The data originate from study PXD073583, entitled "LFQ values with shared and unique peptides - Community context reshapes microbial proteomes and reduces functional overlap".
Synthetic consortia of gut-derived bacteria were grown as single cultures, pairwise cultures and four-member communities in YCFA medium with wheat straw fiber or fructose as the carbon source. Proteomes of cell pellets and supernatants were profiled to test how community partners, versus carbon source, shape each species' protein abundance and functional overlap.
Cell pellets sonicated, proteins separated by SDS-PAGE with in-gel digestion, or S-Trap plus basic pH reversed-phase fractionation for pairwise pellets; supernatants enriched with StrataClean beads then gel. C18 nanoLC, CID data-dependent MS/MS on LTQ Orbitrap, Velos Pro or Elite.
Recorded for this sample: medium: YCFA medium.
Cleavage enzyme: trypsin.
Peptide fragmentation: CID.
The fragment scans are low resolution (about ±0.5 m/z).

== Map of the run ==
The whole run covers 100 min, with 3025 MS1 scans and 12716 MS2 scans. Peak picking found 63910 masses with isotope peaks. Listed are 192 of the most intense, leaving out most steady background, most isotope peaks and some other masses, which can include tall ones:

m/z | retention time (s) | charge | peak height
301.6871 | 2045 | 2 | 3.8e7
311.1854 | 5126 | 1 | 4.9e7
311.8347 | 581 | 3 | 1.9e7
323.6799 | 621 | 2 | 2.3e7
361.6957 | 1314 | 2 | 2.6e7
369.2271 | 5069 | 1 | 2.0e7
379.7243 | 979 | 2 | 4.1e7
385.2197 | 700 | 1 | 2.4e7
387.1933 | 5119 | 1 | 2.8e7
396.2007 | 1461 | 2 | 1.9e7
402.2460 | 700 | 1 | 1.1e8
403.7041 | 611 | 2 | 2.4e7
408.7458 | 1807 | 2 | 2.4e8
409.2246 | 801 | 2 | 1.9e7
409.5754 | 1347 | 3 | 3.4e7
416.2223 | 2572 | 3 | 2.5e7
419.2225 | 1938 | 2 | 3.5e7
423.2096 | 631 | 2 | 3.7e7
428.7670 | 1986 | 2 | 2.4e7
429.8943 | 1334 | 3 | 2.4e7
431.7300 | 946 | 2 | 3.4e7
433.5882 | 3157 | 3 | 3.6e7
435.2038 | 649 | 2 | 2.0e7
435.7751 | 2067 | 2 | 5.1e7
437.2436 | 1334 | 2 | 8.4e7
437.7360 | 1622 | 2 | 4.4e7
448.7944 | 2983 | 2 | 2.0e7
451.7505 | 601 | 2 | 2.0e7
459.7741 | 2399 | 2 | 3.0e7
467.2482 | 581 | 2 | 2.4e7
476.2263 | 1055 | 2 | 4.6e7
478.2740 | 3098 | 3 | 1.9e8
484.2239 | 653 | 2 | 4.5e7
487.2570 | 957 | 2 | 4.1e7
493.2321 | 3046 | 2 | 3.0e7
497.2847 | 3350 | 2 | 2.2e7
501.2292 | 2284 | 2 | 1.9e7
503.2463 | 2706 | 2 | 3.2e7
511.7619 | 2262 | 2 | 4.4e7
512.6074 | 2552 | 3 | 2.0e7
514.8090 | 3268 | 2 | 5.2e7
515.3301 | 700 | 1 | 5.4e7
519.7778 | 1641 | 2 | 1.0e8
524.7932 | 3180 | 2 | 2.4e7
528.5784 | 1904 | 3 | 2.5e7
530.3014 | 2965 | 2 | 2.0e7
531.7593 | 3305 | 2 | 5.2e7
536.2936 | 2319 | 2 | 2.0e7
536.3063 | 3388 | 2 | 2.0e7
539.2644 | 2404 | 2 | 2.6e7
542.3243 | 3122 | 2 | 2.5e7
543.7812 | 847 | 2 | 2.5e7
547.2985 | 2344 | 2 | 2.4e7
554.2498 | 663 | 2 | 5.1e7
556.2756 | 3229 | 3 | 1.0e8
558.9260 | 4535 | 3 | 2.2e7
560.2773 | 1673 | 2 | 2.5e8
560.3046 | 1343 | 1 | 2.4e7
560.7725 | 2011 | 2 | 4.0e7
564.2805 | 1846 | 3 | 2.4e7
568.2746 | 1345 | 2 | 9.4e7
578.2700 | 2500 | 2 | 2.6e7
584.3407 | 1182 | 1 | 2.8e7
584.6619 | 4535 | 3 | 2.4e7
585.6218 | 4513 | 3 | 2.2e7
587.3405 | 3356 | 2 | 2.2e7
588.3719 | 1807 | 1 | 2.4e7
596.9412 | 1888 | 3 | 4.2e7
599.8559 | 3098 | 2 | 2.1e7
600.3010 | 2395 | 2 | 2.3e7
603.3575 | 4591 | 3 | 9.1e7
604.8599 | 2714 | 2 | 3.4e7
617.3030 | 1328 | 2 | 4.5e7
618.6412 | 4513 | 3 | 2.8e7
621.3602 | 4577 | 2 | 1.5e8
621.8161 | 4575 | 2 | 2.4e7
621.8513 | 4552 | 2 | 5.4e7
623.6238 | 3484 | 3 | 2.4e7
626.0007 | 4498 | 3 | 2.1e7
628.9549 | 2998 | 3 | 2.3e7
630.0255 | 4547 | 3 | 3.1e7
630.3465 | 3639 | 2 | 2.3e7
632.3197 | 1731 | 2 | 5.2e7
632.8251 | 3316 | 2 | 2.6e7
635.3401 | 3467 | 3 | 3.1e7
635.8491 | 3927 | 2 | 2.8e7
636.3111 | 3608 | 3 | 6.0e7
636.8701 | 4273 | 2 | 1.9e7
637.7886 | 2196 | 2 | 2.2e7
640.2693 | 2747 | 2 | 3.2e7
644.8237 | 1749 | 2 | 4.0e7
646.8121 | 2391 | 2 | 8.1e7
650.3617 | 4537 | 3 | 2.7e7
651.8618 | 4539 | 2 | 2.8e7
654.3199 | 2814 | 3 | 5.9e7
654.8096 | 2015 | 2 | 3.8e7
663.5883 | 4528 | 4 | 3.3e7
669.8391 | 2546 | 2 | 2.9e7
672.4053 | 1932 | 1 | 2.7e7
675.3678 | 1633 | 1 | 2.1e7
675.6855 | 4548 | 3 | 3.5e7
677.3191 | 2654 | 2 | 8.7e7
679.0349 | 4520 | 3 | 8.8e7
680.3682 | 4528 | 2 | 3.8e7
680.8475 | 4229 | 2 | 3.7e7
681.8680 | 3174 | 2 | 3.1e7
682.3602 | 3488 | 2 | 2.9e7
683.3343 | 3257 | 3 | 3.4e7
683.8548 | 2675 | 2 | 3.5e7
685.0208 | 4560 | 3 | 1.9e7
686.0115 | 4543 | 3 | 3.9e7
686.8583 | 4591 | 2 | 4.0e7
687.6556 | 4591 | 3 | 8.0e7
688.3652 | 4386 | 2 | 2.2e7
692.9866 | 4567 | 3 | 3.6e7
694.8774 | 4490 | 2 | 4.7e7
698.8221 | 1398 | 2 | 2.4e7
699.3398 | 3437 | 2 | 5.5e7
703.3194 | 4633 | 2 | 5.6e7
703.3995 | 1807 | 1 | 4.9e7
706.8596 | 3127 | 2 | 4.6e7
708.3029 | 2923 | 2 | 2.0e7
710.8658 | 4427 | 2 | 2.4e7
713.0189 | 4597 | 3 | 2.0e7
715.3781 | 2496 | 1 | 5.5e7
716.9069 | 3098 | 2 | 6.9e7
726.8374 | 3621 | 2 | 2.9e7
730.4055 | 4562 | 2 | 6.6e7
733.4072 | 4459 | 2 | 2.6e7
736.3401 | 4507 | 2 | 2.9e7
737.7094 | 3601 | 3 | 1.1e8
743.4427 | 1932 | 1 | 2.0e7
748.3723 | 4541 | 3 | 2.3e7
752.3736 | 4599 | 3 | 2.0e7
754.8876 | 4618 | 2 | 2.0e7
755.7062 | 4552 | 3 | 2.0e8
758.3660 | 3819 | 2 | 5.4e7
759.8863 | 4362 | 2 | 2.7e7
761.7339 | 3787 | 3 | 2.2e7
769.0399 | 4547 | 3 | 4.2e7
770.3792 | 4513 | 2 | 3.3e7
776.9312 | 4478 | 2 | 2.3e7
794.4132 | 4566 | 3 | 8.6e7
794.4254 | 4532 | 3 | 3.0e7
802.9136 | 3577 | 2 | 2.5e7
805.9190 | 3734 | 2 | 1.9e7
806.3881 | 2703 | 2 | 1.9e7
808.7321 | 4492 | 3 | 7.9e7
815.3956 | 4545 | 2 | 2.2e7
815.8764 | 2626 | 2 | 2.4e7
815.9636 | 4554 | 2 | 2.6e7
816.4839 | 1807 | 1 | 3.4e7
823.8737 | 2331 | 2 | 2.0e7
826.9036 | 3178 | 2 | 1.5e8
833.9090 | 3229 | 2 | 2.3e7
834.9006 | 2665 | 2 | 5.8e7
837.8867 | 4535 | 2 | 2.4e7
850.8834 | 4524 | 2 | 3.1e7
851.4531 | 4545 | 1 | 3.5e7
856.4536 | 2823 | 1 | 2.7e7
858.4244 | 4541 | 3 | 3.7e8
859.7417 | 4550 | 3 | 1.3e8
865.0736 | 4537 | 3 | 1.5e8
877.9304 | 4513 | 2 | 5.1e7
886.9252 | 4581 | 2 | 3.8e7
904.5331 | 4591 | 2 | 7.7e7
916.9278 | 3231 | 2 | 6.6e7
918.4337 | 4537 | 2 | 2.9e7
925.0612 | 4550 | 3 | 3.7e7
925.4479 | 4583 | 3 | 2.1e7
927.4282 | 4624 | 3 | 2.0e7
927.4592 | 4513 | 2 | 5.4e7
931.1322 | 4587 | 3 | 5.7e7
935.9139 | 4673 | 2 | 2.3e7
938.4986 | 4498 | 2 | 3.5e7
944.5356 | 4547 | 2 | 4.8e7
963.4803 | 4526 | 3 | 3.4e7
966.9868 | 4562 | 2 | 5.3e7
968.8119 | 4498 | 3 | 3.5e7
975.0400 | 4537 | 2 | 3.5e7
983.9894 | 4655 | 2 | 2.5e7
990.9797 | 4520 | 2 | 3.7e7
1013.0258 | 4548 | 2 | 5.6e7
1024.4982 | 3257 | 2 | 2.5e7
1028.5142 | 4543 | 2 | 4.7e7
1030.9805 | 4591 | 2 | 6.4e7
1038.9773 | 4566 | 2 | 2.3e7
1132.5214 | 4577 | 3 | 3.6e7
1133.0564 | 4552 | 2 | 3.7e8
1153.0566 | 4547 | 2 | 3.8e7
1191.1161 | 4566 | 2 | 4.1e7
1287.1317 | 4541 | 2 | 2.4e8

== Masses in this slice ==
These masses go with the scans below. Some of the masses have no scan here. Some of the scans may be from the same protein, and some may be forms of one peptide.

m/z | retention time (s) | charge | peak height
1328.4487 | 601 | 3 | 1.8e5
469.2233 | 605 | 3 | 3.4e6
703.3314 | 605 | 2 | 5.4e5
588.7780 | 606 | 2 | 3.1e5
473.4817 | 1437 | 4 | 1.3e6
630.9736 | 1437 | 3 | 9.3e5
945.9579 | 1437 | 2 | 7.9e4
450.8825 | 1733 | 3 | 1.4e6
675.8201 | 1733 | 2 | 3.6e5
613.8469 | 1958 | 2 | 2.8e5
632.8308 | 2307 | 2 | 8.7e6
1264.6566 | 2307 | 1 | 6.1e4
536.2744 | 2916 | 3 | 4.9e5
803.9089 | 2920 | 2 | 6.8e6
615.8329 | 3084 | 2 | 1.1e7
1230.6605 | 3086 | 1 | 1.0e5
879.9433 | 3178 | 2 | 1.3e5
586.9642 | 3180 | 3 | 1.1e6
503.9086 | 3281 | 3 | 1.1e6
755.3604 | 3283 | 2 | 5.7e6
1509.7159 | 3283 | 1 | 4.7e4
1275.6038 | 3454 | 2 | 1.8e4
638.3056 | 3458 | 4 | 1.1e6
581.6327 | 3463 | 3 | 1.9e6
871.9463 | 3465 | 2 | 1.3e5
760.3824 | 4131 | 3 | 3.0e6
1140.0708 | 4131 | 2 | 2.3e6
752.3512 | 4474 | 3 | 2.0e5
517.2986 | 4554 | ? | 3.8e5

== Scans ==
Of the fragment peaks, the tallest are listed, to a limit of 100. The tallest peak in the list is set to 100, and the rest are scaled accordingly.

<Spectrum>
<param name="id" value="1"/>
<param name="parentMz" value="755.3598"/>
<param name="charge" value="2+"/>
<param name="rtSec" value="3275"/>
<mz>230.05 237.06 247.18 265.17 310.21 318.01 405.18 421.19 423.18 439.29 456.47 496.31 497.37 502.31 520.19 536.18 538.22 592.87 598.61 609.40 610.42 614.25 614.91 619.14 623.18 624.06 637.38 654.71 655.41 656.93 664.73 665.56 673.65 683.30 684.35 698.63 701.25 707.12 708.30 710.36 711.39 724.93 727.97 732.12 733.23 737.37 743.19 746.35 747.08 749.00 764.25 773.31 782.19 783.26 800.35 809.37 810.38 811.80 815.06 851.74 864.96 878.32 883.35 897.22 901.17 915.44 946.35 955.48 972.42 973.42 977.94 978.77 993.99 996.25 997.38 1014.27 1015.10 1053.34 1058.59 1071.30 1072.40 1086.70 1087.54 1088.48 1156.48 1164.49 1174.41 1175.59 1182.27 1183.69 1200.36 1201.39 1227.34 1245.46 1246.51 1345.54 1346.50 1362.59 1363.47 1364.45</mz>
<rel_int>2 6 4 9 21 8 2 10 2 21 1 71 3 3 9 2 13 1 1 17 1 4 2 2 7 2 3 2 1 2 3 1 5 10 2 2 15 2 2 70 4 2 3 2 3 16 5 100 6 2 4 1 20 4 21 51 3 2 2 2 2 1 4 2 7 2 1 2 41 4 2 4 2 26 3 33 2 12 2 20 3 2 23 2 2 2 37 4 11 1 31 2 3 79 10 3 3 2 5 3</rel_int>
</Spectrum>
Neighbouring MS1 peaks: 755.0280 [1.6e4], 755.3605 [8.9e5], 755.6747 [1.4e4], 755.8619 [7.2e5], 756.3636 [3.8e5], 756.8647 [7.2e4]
Possible sequences:
1. YTASDYVTLGEYK 0.99
Protein: peptidylprolyl isomerase (SAMN02745229_02858, A0A1M6A0D5, Butyrivibrio fibrisolvens)
Assignments:
| m/z | ion |
|---|---|
| 237.06 | a2 |
| 247.18 | b2-H2O |
| 265.17 | b2 |
| 310.21 | y2 |
| 318.01 | b3-H2O |
| 421.19 | y3-H2O |
| 423.18 | b4 |
| 439.29 | y3 |
| 496.31 | y4 |
| 497.37 | y4 isotope |
| 520.19 | b5-H2O |
| 538.22 | b5 |
| 609.40 | y5 |
| 610.42 | y5 isotope |
| 683.30 | b6-H2O |
| 684.35 | b6-H2O isotope |
| 701.25 | b6 |
| 710.36 | y6 |
| 711.39 | y6 isotope |
| 746.35 | precursor-H2O++ |
| 782.19 | b7-H2O |
| 783.26 | b7-H2O isotope |
| 800.35 | b7 |
| 809.37 | y7 |
| 810.38 | y7 isotope |
| 883.35 | b8-H2O |
| 972.42 | y8 |
| 973.42 | y8 isotope |
| 996.25 | b9-H2O |
| 997.38 | b9-H2O isotope |
| 1014.27 | b9 |
| 1015.10 | b9 isotope |
| 1053.34 | b10-H2O |
| 1071.30 | b10 |
| 1072.40 | b10 isotope |
| 1087.54 | y9 |
| 1088.48 | y9 isotope |
| 1156.48 | y10-H2O |
| 1174.41 | y10 |
| 1175.59 | y10 isotope |
| 1200.36 | b11 |
| 1201.39 | b11 isotope |
| 1245.46 | y11 |
| 1246.51 | y11 isotope |
| 1345.54 | b12-H2O |
| 1363.47 | b12 |
| 1364.45 | b12 isotope |

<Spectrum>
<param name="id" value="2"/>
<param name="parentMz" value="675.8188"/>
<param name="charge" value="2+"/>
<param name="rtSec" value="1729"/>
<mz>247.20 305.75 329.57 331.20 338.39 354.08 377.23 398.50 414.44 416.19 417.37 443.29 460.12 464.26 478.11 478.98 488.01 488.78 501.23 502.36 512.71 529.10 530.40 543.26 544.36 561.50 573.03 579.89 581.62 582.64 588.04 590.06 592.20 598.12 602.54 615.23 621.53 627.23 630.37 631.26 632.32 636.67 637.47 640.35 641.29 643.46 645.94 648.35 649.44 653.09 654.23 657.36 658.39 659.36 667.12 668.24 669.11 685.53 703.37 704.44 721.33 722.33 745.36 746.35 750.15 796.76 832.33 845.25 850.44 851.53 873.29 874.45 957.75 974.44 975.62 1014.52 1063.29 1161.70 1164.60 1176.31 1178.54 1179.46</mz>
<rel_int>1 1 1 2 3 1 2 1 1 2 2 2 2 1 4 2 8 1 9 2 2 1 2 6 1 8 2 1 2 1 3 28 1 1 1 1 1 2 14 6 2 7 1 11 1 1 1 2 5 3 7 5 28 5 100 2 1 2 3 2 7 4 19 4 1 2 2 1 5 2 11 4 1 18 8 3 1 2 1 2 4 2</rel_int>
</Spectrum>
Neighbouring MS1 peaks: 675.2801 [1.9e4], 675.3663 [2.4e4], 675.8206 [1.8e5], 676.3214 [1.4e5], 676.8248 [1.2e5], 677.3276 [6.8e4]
Possible sequences:
1. ATGFTKDEYYR 0.99
Protein: non-reducing end alpha-L-arabinofuranosidase (SAMN02745229_01022, A0A1M5WEP8, Butyrivibrio fibrisolvens)
Assignments:
| m/z | ion |
|---|---|
| 478.11 | b5 |
| 501.23 | y3 |
| 502.36 | y3 isotope |
| 561.50 | y8++ |
| 590.06 | y9++ |
| 630.37 | y4 |
| 631.26 | y4 isotope |
| 640.35 | y10++ |
| 667.12 | precursor-H2O++ |
| 703.37 | b7-H2O |
| 704.44 | b7-H2O isotope |
| 721.33 | b7 |
| 722.33 | b7 isotope |
| 745.36 | y5 |
| 746.35 | y5 isotope |
| 850.44 | b8 |
| 851.53 | b8 isotope |
| 873.29 | y6 |
| 874.45 | y6 isotope |
| 974.44 | y7 |
| 975.62 | y7 isotope |
| 1178.54 | y9 |
| 1179.46 | y9 isotope |

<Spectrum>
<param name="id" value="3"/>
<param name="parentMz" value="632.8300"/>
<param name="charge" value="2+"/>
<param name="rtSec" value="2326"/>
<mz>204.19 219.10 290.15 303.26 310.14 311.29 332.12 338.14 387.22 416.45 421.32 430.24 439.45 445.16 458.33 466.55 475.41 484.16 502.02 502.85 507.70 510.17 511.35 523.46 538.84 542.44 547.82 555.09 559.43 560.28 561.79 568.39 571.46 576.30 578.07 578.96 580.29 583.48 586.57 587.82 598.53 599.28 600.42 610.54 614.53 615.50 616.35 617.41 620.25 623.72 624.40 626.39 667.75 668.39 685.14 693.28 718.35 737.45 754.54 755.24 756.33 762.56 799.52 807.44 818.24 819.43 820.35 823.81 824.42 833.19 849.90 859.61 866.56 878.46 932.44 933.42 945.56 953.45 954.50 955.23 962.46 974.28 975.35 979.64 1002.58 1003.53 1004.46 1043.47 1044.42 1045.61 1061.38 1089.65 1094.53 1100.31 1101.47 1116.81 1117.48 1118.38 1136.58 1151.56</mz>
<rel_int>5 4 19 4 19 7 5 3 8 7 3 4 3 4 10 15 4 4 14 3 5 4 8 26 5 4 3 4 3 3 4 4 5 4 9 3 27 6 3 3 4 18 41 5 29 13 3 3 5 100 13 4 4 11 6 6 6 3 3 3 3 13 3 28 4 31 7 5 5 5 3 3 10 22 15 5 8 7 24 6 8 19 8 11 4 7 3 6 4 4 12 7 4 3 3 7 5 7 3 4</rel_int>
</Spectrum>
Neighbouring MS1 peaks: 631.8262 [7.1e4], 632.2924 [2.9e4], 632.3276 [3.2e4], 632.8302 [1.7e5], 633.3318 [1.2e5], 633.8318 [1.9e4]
Possible sequences:
1. LGDTANINYVGK 0.99
Protein: peptidylprolyl isomerase (SAMN02745229_02858, A0A1M6A0D5, Butyrivibrio fibrisolvens)
Assignments:
| m/z | ion |
|---|---|
| 204.19 | y2 |
| 303.26 | y3 |
| 387.22 | b4 |
| 430.24 | a5 |
| 458.33 | b5 |
| 580.29 | y5 |
| 623.72 | precursor-H2O++ |
| 668.39 | b7-NH3 |
| 799.52 | b8 |
| 807.44 | y7 |
| 878.46 | y8 |
| 962.46 | b9 |
| 979.64 | y9 |
| 1043.47 | b10-H2O |
| 1061.38 | b10 |
| 1094.53 | y10 |
| 1151.56 | y11 |

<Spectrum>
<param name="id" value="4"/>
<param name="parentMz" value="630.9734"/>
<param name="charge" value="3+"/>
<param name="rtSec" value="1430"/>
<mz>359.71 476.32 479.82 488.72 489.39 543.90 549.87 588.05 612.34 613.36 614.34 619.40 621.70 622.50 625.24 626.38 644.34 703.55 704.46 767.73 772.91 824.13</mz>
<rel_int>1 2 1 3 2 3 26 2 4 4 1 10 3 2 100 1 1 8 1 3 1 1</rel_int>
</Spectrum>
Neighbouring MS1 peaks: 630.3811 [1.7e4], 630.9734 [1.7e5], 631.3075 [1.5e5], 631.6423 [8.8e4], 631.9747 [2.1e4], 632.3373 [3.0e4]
Possible sequences:
1. EDLKTQAEEENKETAR 0.99
Protein: peptidylprolyl isomerase (SAMN02745229_02858, A0A1M6A0D5, Butyrivibrio fibrisolvens)
Assignments:
| m/z | ion |
|---|---|
| 488.72 | y8++ |
| 549.87 | y14+++ |
| 625.24 | precursor-H2O+++ |
| 703.55 | y12++ |
| 767.73 | y13++ |

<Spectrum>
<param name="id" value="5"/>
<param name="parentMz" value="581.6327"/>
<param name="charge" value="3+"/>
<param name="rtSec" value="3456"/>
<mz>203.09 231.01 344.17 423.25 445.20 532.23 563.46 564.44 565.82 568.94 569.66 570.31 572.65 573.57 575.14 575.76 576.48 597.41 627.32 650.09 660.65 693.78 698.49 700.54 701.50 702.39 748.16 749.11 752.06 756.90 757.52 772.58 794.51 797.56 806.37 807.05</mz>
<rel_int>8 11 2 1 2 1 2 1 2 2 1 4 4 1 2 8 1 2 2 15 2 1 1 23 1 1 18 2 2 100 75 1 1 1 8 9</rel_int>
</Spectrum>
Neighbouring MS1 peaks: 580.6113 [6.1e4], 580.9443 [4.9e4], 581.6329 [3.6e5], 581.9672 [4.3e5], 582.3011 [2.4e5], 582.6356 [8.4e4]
Possible sequences:
1. MVLTPTYHVYDLYK 0.90
Protein: non-reducing end alpha-L-arabinofuranosidase (SAMN02745229_01022, A0A1M5WEP8, Butyrivibrio fibrisolvens)
Assignments:
| m/z | ion |
|---|---|
| 203.09 | a2 |
| 231.01 | b2 |
| 344.17 | b3 |
| 445.20 | b4 |
| 575.76 | precursor-H2O+++ |
| 650.09 | y10++ |
| 700.54 | y11++ |
| 748.16 | y12-H2O++ or y12-NH3++ |
| 756.90 | y12++ |

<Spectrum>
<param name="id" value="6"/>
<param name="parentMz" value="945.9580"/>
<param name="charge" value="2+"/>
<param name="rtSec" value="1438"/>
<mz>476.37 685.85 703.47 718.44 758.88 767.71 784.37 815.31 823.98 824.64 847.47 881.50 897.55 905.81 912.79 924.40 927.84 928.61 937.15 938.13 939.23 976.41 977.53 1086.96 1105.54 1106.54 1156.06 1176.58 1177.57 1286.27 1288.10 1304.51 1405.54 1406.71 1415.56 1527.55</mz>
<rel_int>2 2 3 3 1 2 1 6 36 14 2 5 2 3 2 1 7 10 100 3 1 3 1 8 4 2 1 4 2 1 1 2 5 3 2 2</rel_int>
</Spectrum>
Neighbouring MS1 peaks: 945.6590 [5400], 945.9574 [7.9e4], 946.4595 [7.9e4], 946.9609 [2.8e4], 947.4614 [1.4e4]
Possible sequences:
1. EDLKTQAEEENKETAR 0.99
Protein: peptidylprolyl isomerase (SAMN02745229_02858, A0A1M6A0D5, Butyrivibrio fibrisolvens)
Assignments:
| m/z | ion |
|---|---|
| 476.37 | y4 |
| 703.47 | y12++ |
| 718.44 | y6 |
| 767.71 | y13++ |
| 823.98 | y14++ |
| 847.47 | y7 |
| 881.50 | y15++ |
| 897.55 | b8-H2O |
| 937.15 | precursor-H2O++ |
| 976.41 | y8 |
| 977.53 | y8 isotope |
| 1105.54 | y9 |
| 1106.54 | y9 isotope |
| 1176.58 | y10 |
| 1177.57 | y10 isotope |
| 1405.54 | y12 |
| 1406.71 | y12 isotope |
| 1415.56 | b12 |

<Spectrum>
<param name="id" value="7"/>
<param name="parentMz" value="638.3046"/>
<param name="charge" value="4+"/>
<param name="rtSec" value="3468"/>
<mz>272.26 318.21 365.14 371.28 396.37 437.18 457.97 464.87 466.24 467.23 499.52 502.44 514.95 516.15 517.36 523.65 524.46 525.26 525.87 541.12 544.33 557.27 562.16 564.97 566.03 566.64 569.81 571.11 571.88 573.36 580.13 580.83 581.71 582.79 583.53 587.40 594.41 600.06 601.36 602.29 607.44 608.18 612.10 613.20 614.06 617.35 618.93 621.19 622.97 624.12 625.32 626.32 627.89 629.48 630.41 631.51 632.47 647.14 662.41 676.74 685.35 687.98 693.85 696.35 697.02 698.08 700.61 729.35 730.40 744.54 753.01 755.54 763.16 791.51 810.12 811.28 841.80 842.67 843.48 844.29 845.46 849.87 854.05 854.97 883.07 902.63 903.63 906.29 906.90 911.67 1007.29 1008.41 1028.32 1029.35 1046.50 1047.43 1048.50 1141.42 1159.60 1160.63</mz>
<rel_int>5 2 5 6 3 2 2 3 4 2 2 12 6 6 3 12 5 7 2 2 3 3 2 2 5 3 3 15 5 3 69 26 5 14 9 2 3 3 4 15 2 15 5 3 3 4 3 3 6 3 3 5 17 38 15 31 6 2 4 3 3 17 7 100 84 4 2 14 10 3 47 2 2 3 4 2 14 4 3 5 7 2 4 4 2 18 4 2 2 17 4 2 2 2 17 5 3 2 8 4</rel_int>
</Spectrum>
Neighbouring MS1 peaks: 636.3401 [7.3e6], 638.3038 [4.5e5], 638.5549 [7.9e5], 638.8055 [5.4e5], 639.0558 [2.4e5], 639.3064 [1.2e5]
Possible sequences:
1. HLESYVDSDILNDEEEYKVPR 0.99
Protein: non-reducing end alpha-L-arabinofuranosidase (SAMN02745229_01022, A0A1M5WEP8, Butyrivibrio fibrisolvens)
Assignments:
| m/z | ion |
|---|---|
| 272.26 | y2 |
| 371.28 | y3 |
| 499.52 | y4 |
| 502.44 | y12+++ |
| 523.65 | b9++ |
| 580.13 | b10++ |
| 582.79 | y9++ |
| 602.29 | a5 or y15-H2O+++ |
| 608.18 | y15+++ |
| 627.89 | b11-H2O++ |
| 662.41 | y5 |
| 696.35 | y11++ |
| 729.35 | b6 |
| 753.01 | y12++ |
| 791.51 | y6 |
| 844.29 | b7 |
| 902.63 | y15-H2O++ or y7-H2O |
| 911.67 | y15++ |
| 1046.50 | b9 |
| 1047.43 | b9 isotope |
| 1159.60 | b10 |
| 1160.63 | b10 isotope |

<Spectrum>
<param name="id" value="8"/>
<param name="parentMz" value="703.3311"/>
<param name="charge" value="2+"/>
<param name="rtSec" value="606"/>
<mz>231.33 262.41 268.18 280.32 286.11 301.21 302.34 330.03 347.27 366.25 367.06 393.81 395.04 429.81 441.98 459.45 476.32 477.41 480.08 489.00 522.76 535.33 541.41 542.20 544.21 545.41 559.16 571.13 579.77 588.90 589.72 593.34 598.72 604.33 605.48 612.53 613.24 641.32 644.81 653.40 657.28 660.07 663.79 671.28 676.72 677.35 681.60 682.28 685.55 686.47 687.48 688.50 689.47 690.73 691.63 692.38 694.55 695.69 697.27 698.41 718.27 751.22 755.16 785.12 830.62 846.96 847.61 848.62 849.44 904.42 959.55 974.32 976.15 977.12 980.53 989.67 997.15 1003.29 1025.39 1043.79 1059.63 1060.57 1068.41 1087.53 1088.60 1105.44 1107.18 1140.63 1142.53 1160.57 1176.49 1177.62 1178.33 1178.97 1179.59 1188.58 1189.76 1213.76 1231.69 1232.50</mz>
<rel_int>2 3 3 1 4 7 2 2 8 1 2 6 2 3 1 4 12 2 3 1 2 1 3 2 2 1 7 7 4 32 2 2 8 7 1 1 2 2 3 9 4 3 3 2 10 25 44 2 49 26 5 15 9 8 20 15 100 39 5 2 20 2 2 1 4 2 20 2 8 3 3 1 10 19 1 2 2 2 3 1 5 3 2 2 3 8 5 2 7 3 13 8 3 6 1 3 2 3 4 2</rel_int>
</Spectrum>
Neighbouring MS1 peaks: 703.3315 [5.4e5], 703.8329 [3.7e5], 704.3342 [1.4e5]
Against scan 6, the neutral mass is about 485.25 Da lighter. The peaks in common include that scan's y4, y6, y7, y9 and y10.
Possible sequences:
1. TQAEEENKETAR 0.99
Protein: peptidylprolyl isomerase (SAMN02745229_02858, A0A1M6A0D5, Butyrivibrio fibrisolvens)
Assignments:
| m/z | ion |
|---|---|
| 301.21 | b3 |
| 347.27 | y3 |
| 476.32 | y4 |
| 477.41 | y4 isotope |
| 559.16 | b5 |
| 588.90 | y10++ |
| 604.33 | y5 |
| 605.48 | y5 isotope |
| 688.50 | b6 |
| 694.55 | precursor-H2O++ |
| 718.27 | y6 |
| 847.61 | y7 |
| 848.62 | y7 isotope |
| 1059.63 | b9 |
| 1060.57 | b9 isotope |
| 1087.53 | y9-H2O |
| 1105.44 | y9 |
| 1142.53 | b10-H2O |
| 1160.57 | b10 |
| 1176.49 | y10 |
| 1177.62 | y10 isotope |
| 1231.69 | b11 |
| 1232.50 | b11 isotope |

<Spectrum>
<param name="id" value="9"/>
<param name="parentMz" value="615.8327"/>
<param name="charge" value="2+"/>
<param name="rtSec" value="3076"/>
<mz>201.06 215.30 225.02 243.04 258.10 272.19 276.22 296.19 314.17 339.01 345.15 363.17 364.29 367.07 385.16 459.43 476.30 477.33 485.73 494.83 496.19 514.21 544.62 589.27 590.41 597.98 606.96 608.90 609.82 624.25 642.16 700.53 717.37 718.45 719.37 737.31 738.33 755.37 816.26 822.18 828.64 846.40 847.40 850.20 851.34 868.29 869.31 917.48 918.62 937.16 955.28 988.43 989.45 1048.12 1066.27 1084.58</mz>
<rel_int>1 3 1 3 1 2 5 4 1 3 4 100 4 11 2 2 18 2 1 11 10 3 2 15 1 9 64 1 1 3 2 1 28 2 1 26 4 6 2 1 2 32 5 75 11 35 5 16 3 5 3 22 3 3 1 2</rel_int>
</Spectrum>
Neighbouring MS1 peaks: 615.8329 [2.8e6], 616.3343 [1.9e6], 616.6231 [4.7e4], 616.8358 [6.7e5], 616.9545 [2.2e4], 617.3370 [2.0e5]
Possible sequences:
1. ELAAEQLISEK 0.99
Protein: peptidylprolyl isomerase (SAMN02745229_02858, A0A1M6A0D5, Butyrivibrio fibrisolvens)
Assignments:
| m/z | ion |
|---|---|
| 243.04 | b2 |
| 276.22 | y2 |
| 296.19 | b3-H2O |
| 314.17 | b3 |
| 345.15 | y3-H2O |
| 363.17 | y3 |
| 364.29 | y3 isotope |
| 367.07 | b4-H2O |
| 476.30 | y4 |
| 477.33 | y4 isotope |
| 494.83 | y9++ |
| 496.19 | b5-H2O |
| 514.21 | b5 |
| 589.27 | y5 |
| 590.41 | y5 isotope |
| 606.96 | precursor-H2O++ |
| 624.25 | b6-H2O |
| 717.37 | y6 |
| 718.45 | y6 isotope |
| 737.31 | b7-H2O |
| 755.37 | b7 |
| 846.40 | y7 |
| 847.40 | y7 isotope |
| 868.29 | b8 |
| 869.31 | b8 isotope |
| 917.48 | y8 |
| 918.62 | y8 isotope |
| 988.43 | y9 |
| 989.45 | y9 isotope |

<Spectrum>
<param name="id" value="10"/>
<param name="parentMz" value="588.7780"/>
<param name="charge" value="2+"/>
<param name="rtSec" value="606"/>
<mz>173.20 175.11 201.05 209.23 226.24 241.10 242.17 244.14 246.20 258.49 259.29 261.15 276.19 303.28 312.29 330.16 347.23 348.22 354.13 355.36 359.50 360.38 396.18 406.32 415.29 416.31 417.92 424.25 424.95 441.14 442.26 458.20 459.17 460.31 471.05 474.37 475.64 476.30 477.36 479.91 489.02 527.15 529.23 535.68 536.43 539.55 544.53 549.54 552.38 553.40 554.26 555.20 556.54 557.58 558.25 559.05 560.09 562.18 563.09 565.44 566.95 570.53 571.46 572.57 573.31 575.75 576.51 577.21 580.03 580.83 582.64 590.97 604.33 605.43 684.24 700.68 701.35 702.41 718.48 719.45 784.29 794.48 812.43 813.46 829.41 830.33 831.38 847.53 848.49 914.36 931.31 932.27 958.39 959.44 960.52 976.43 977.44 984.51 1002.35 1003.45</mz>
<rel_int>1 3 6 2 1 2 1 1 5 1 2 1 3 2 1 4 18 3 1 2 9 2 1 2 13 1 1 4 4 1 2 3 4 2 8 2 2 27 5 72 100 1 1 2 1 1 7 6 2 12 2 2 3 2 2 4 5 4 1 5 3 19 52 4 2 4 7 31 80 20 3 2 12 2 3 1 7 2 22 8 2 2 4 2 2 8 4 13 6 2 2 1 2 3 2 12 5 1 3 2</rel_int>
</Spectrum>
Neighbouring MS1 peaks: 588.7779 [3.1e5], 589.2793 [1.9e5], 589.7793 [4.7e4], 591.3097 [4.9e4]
Relative to scan 8, the neutral mass is about 229.11 Da lighter. The peaks in common include scan 8's y3, y4, y5, y6 and y7. Shifted by that mass: scan 8's b6 to 459.17 (b4 here), b9 to 830.33 (b7 here), b11 to 1002.35 (b9 here).
Possible sequences:
1. AEEENKETAR 0.99
Protein: peptidylprolyl isomerase (SAMN02745229_02858, A0A1M6A0D5, Butyrivibrio fibrisolvens)
Assignments:
| m/z | ion |
|---|---|
| 175.11 | y1 |
| 201.05 | b2 |
| 246.20 | y2 |
| 347.23 | y3 |
| 415.29 | y7-H2O++ |
| 424.25 | y7++ |
| 459.17 | b4 |
| 476.30 | y4 |
| 477.36 | y4 isotope |
| 479.91 | y8-H2O++ |
| 489.02 | y8++ |
| 553.40 | y9++ |
| 555.20 | b5-H2O |
| 580.03 | precursor-H2O++ |
| 604.33 | y5 |
| 605.43 | y5 isotope |
| 684.24 | b6-NH3 |
| 718.48 | y6 |
| 719.45 | y6 isotope |
| 812.43 | b7-H2O |
| 813.46 | b7-H2O isotope |
| 830.33 | b7 |
| 831.38 | b7 isotope |
| 847.53 | y7 |
| 848.49 | y7 isotope |
| 959.44 | y8-NH3 |
| 960.52 | y8-NH3 isotope |
| 976.43 | y8 |
| 977.44 | y8 isotope |
| 1002.35 | b9 |
| 1003.45 | b9 isotope |

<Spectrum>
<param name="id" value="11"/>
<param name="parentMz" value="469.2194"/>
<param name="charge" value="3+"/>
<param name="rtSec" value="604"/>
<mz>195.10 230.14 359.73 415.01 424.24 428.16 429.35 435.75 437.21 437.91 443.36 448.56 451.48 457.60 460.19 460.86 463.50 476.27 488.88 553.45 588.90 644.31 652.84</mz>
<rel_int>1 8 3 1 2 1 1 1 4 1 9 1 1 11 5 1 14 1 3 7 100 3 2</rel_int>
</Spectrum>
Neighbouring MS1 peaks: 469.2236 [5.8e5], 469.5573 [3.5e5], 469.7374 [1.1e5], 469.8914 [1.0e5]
Possible sequences:
1. TQAEEENKETAR 0.90
Protein: peptidylprolyl isomerase (SAMN02745229_02858, A0A1M6A0D5, Butyrivibrio fibrisolvens)
Assignments:
| m/z | ion |
|---|---|
| 230.14 | b2 |
| 359.73 | y6++ |
| 457.60 | b8-NH3++ |
| 463.50 | precursor-H2O+++ |
| 488.88 | y8++ |
| 553.45 | y9++ |
| 588.90 | y10++ |

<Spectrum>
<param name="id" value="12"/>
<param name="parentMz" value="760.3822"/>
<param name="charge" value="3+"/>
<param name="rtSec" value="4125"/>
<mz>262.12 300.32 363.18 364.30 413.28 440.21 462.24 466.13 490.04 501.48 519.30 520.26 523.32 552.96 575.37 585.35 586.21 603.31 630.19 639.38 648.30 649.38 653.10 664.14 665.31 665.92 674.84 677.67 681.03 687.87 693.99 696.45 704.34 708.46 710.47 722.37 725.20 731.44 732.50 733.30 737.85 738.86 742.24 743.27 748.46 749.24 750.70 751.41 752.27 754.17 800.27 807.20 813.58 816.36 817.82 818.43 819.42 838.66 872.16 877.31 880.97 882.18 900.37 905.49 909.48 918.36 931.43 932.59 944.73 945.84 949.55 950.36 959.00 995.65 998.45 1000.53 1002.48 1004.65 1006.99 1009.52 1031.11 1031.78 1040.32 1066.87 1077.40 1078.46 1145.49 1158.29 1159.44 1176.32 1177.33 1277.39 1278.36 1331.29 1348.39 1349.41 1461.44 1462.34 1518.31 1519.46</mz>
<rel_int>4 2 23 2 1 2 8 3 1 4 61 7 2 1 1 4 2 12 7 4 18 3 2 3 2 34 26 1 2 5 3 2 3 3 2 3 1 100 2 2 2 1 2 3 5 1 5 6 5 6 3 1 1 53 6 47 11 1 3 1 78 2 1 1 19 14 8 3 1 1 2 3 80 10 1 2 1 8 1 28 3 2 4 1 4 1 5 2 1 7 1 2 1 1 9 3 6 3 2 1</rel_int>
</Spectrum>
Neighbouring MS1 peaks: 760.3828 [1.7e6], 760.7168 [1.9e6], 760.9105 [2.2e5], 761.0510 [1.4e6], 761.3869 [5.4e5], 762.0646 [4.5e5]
Possible sequences:
1. ISAPAYTDEEVTALGIEGVTDK 0.99
Protein: peptidylprolyl isomerase (SAMN02745229_02858, A0A1M6A0D5, Butyrivibrio fibrisolvens)
Assignments:
| m/z | ion |
|---|---|
| 262.12 | y2 |
| 363.18 | y3 |
| 364.30 | y3 isotope |
| 462.24 | y4 |
| 519.30 | y5 |
| 520.26 | y5 isotope |
| 585.35 | b6-H2O |
| 603.31 | b6 |
| 639.38 | b12++ |
| 648.30 | y6 |
| 649.38 | y6 isotope |
| 665.92 | b13-H2O++ |
| 674.84 | b13++ |
| 704.34 | b7 |
| 816.36 | b16++ |
| 818.43 | y8 |
| 880.97 | b17++ |
| 909.48 | b18++ |
| 931.43 | y9 |
| 932.59 | y9 isotope |
| 959.00 | b19++ |
| 995.65 | y19-H2O++ |
| 1000.53 | b20-H2O++ |
| 1004.65 | y19++ |
| 1009.52 | b20++ |
| 1077.40 | b10 |
| 1078.46 | b10 isotope |

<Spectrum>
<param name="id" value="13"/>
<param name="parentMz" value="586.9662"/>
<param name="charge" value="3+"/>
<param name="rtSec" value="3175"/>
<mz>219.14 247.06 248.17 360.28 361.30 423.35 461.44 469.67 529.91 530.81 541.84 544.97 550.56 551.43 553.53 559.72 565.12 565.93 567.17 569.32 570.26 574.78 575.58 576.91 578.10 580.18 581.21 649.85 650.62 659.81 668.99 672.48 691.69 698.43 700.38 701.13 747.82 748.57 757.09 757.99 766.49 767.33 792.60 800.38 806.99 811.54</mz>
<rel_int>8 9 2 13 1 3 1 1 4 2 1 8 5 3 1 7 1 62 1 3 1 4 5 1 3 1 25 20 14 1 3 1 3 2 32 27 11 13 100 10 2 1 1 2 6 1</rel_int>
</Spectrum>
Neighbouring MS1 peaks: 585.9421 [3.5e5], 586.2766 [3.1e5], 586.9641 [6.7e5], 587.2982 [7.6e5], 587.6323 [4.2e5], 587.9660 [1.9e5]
Relative to scan 5, the neutral mass is about 16.00 Da heavier. Recurring here: that scan's y10++, y11++ and y12++. Moved by the same mass: that scan's b2 to 247.06, b3 to 360.28.
Possible sequences:
1. M[Oxidation]VLTPTYHVYDLYK 0.99
Protein: non-reducing end alpha-L-arabinofuranosidase (SAMN02745229_01022, A0A1M5WEP8, Butyrivibrio fibrisolvens)
Assignments:
| m/z | ion |
|---|---|
| 219.14 | a2 |
| 247.06 | b2 |
| 360.28 | b3 |
| 361.30 | b3 isotope |
| 423.35 | y3 |
| 529.91 | b9++ |
| 581.21 | precursor-H2O+++ |
| 649.85 | y10++ |
| 668.99 | b11++ |
| 700.38 | y11++ |
| 747.82 | y12-H2O++ |
| 757.09 | y12++ |

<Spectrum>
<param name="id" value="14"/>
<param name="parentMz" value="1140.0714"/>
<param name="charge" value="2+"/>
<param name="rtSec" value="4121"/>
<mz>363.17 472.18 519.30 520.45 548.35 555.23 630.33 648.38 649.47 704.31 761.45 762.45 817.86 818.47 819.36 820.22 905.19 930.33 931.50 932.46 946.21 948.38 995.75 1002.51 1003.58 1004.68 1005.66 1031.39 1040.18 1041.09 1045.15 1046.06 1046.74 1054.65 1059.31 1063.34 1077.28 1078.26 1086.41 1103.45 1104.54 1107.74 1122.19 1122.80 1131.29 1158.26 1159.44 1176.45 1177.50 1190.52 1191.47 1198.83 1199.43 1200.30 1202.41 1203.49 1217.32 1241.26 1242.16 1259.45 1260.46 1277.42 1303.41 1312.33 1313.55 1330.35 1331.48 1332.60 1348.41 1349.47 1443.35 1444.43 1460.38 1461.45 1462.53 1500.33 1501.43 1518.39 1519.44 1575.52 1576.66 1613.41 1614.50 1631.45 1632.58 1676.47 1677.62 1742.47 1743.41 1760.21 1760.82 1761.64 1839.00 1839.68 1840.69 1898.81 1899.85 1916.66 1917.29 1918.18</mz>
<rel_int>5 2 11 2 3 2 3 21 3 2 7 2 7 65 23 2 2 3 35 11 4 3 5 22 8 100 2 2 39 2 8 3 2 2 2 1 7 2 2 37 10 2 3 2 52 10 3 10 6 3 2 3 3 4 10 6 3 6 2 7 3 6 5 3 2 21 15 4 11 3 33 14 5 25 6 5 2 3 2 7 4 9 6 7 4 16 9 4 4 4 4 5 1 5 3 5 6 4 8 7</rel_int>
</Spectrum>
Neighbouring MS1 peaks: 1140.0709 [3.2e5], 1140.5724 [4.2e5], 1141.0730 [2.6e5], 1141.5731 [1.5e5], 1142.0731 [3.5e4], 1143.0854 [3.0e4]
Same neutral mass as scan 12, at another charge and at about the same time. Recurring here: that scan's b7, b10, y3, y5, y6, y8, y9 and y19++.
Possible sequences:
1. ISAPAYTDEEVTALGIEGVTDK 0.99
Protein: peptidylprolyl isomerase (SAMN02745229_02858, A0A1M6A0D5, Butyrivibrio fibrisolvens)
Assignments:
| m/z | ion |
|---|---|
| 363.17 | y3 |
| 519.30 | y5 |
| 520.45 | y5 isotope |
| 630.33 | y6-H2O |
| 648.38 | y6 |
| 649.47 | y6 isotope |
| 704.31 | b7 |
| 761.45 | y7 |
| 762.45 | y7 isotope |
| 818.47 | y8 |
| 930.33 | b9-H2O |
| 931.50 | y9 |
| 932.46 | y9 isotope |
| 948.38 | b9 |
| 1002.51 | y10 |
| 1003.58 | y10 isotope |
| 1004.68 | y19++ |
| 1040.18 | y20++ |
| 1059.31 | b10-H2O |
| 1077.28 | b10 |
| 1078.26 | b10 isotope |
| 1103.45 | y11 |
| 1104.54 | y11 isotope |
| 1131.29 | precursor-H2O++ |
| 1158.26 | b11-H2O |
| 1159.44 | b11-H2O isotope |
| 1176.45 | b11 |
| 1177.50 | b11 isotope |
| 1202.41 | y12 |
| 1203.49 | y12 isotope |
| 1259.45 | b12-H2O |
| 1260.46 | b12-H2O isotope |
| 1277.42 | b12 |
| 1330.35 | b13-H2O |
| 1348.41 | b13 |
| 1349.47 | b13 isotope |
| 1461.45 | b14 |
| 1462.53 | b14 isotope |
| 1676.47 | y16 |
| 1677.62 | y16 isotope |
| 1760.82 | b17 |
| 1761.64 | b17 isotope |
| 1839.68 | y17 |
| 1840.69 | y17 isotope |
| 1898.81 | b19-H2O |
| 1899.85 | b19-H2O isotope |

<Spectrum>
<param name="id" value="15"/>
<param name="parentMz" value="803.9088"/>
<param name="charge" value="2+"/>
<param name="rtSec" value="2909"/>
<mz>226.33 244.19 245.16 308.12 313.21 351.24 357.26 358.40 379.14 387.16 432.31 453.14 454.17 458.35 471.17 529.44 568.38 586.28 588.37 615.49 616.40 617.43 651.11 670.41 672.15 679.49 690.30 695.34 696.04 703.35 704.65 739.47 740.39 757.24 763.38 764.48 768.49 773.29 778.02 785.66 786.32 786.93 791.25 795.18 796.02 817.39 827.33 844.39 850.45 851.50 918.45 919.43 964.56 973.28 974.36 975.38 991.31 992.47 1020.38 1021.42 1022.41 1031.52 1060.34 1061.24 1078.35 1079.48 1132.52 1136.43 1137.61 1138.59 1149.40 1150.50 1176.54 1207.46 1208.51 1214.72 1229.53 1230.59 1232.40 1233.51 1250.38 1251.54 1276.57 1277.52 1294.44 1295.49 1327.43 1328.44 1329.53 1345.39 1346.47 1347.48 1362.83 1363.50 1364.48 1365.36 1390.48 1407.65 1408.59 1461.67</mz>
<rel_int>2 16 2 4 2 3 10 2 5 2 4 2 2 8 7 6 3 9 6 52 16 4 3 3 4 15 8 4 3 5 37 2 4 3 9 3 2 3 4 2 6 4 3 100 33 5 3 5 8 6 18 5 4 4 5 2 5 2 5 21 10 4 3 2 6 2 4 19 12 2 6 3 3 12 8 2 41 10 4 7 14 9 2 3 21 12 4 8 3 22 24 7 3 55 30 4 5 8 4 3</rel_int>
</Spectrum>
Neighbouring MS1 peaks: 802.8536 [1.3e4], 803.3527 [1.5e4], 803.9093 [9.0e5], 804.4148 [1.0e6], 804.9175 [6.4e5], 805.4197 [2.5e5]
Possible sequences:
1. AQLSADGNSFSATLPK 0.99
Protein: non-reducing end alpha-L-arabinofuranosidase (SAMN02745229_01022, A0A1M5WEP8, Butyrivibrio fibrisolvens)
Assignments:
| m/z | ion |
|---|---|
| 244.19 | y2 |
| 313.21 | b3 |
| 357.26 | y3 |
| 358.40 | y3 isotope |
| 453.14 | b5-H2O |
| 454.17 | b5-NH3 |
| 458.35 | y4 |
| 471.17 | b5 |
| 586.28 | b6 |
| 704.65 | y14++ |
| 757.24 | b8 |
| 763.38 | y7 |
| 764.48 | y7 isotope |
| 795.18 | precursor-H2O++ |
| 827.33 | b9-NH3 |
| 844.39 | b9 |
| 850.45 | y8 |
| 851.50 | y8 isotope |
| 973.28 | b10-H2O |
| 974.36 | b10-NH3 |
| 975.38 | b10-NH3 isotope |
| 991.31 | b10 |
| 992.47 | b10 isotope |
| 1021.42 | y10 |
| 1022.41 | y10 isotope |
| 1060.34 | b11-H2O |
| 1078.35 | b11 |
| 1079.48 | b11 isotope |
| 1132.52 | b12-NH3 |
| 1136.43 | y11 |
| 1137.61 | y11 isotope |
| 1149.40 | b12 |
| 1150.50 | b12 isotope |
| 1207.46 | y12 |
| 1208.51 | y12 isotope |
| 1232.40 | b13-H2O |
| 1233.51 | b13-NH3 |
| 1250.38 | b13 |
| 1251.54 | b13 isotope |
| 1276.57 | y13-H2O |
| 1277.52 | y13-NH3 |
| 1294.44 | y13 |
| 1295.49 | y13 isotope |
| 1345.39 | b14-H2O |
| 1346.47 | b14-NH3 |
| 1347.48 | b14-NH3 isotope |
| 1363.50 | b14 |
| 1364.48 | b14 isotope |
| 1390.48 | y14-NH3 |
| 1407.65 | y14 |
| 1408.59 | y14 isotope |

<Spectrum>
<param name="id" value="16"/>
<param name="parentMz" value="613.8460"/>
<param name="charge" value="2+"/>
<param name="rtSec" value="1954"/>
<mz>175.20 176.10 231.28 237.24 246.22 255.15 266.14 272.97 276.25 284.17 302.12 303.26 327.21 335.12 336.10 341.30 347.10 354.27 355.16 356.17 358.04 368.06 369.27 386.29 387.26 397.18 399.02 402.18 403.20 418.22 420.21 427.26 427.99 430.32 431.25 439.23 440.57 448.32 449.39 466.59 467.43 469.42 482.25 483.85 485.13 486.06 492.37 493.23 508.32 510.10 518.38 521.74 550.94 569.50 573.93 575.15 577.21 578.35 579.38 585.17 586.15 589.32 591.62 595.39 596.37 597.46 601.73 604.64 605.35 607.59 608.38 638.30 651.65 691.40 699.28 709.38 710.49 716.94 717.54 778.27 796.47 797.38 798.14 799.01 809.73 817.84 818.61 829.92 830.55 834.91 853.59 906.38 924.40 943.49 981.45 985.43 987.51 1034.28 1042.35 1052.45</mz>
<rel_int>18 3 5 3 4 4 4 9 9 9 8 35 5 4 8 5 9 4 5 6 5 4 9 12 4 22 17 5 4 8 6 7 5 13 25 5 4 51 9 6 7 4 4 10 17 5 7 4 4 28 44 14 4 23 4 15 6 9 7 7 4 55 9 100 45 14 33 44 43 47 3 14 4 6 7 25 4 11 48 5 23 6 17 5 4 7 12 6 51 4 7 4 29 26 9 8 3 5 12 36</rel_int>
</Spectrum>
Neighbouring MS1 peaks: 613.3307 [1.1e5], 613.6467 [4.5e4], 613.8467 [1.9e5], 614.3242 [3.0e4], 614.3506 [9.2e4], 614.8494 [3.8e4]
Possible sequences:
1. SPVILQASQGAR 0.99
Protein: Fructose-bisphosphate aldolase (SAMN02745229_02846, A0A1M5ZZD1, Butyrivibrio fibrisolvens)
Assignments:
| m/z | ion |
|---|---|
| 175.20 | y1 |
| 246.22 | y2 |
| 266.14 | b3-H2O |
| 284.17 | b3 |
| 303.26 | y3 |
| 369.27 | a4 |
| 397.18 | b4 |
| 431.25 | y4 |
| 482.25 | a5 |
| 492.37 | b5-H2O |
| 510.10 | b5 |
| 518.38 | y5 |
| 521.74 | y10++ |
| 589.32 | y6 |
| 604.64 | precursor-H2O++ |
| 638.30 | b6 |
| 691.40 | b7-H2O |
| 699.28 | y7-H2O |
| 709.38 | b7 |
| 710.49 | b7 isotope |
| 717.54 | y7 |
| 796.47 | b8 |
| 797.38 | b8 isotope |
| 830.55 | y8 |
| 924.40 | b9 |
| 943.49 | y9 |
| 981.45 | b10 |
| 1052.45 | b11 |

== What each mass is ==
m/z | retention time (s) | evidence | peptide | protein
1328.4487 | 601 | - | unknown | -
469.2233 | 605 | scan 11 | TQAEEENKETAR | peptidylprolyl isomerase (A0A1M6A0D5)
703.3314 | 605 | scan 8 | TQAEEENKETAR | peptidylprolyl isomerase (A0A1M6A0D5)
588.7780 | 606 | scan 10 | AEEENKETAR | peptidylprolyl isomerase (A0A1M6A0D5)
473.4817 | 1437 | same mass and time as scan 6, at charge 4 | EDLKTQAEEENKETAR | peptidylprolyl isomerase (A0A1M6A0D5)
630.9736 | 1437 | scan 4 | EDLKTQAEEENKETAR | peptidylprolyl isomerase (A0A1M6A0D5)
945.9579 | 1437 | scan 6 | EDLKTQAEEENKETAR | peptidylprolyl isomerase (A0A1M6A0D5)
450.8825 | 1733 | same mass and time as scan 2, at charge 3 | ATGFTKDEYYR | non-reducing end alpha-L-arabinofuranosidase (A0A1M5WEP8)
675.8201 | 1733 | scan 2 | ATGFTKDEYYR | non-reducing end alpha-L-arabinofuranosidase (A0A1M5WEP8)
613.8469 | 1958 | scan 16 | SPVILQASQGAR | Fructose-bisphosphate aldolase (A0A1M5ZZD1)
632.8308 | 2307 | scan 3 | LGDTANINYVGK | peptidylprolyl isomerase (A0A1M6A0D5)
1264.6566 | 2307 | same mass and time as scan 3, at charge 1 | LGDTANINYVGK | peptidylprolyl isomerase (A0A1M6A0D5)
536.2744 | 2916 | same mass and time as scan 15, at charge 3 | AQLSADGNSFSATLPK | non-reducing end alpha-L-arabinofuranosidase (A0A1M5WEP8)
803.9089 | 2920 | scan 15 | AQLSADGNSFSATLPK | non-reducing end alpha-L-arabinofuranosidase (A0A1M5WEP8)
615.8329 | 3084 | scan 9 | ELAAEQLISEK | peptidylprolyl isomerase (A0A1M6A0D5)
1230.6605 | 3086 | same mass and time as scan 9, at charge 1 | ELAAEQLISEK | peptidylprolyl isomerase (A0A1M6A0D5)
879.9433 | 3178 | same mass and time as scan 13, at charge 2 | M[Oxidation]VLTPTYHVYDLYK | non-reducing end alpha-L-arabinofuranosidase (A0A1M5WEP8)
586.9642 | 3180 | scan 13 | M[Oxidation]VLTPTYHVYDLYK | non-reducing end alpha-L-arabinofuranosidase (A0A1M5WEP8)
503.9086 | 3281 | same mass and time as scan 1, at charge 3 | YTASDYVTLGEYK | peptidylprolyl isomerase (A0A1M6A0D5)
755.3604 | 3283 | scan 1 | YTASDYVTLGEYK | peptidylprolyl isomerase (A0A1M6A0D5)
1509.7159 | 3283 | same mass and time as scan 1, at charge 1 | YTASDYVTLGEYK | peptidylprolyl isomerase (A0A1M6A0D5)
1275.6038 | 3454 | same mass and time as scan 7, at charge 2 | HLESYVDSDILNDEEEYKVPR | non-reducing end alpha-L-arabinofuranosidase (A0A1M5WEP8)
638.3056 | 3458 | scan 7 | HLESYVDSDILNDEEEYKVPR | non-reducing end alpha-L-arabinofuranosidase (A0A1M5WEP8)
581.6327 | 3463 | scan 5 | MVLTPTYHVYDLYK | non-reducing end alpha-L-arabinofuranosidase (A0A1M5WEP8)
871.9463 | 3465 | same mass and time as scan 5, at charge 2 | MVLTPTYHVYDLYK | non-reducing end alpha-L-arabinofuranosidase (A0A1M5WEP8)
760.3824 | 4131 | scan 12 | ISAPAYTDEEVTALGIEGVTDK | peptidylprolyl isomerase (A0A1M6A0D5)
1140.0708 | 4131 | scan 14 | ISAPAYTDEEVTALGIEGVTDK | peptidylprolyl isomerase (A0A1M6A0D5)
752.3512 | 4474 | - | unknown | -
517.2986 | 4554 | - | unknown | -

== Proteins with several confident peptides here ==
- Scans 1, 3, 4, 6, 8, 9, 10, 11, 12 and 14: 7 peptides of peptidylprolyl isomerase (SAMN02745229_02858, A0A1M6A0D5, Butyrivibrio fibrisolvens). These scans cover residues 71-83, 124-135, 209-230, 239-254 and 387-397 of its 432 residues.
- Scans 2, 5, 7, 13 and 15: 4 peptides of non-reducing end alpha-L-arabinofuranosidase (SAMN02745229_01022, A0A1M5WEP8, Butyrivibrio fibrisolvens). These scans cover residues 252-262, 362-375, 382-402 and 469-484 of its 495 residues.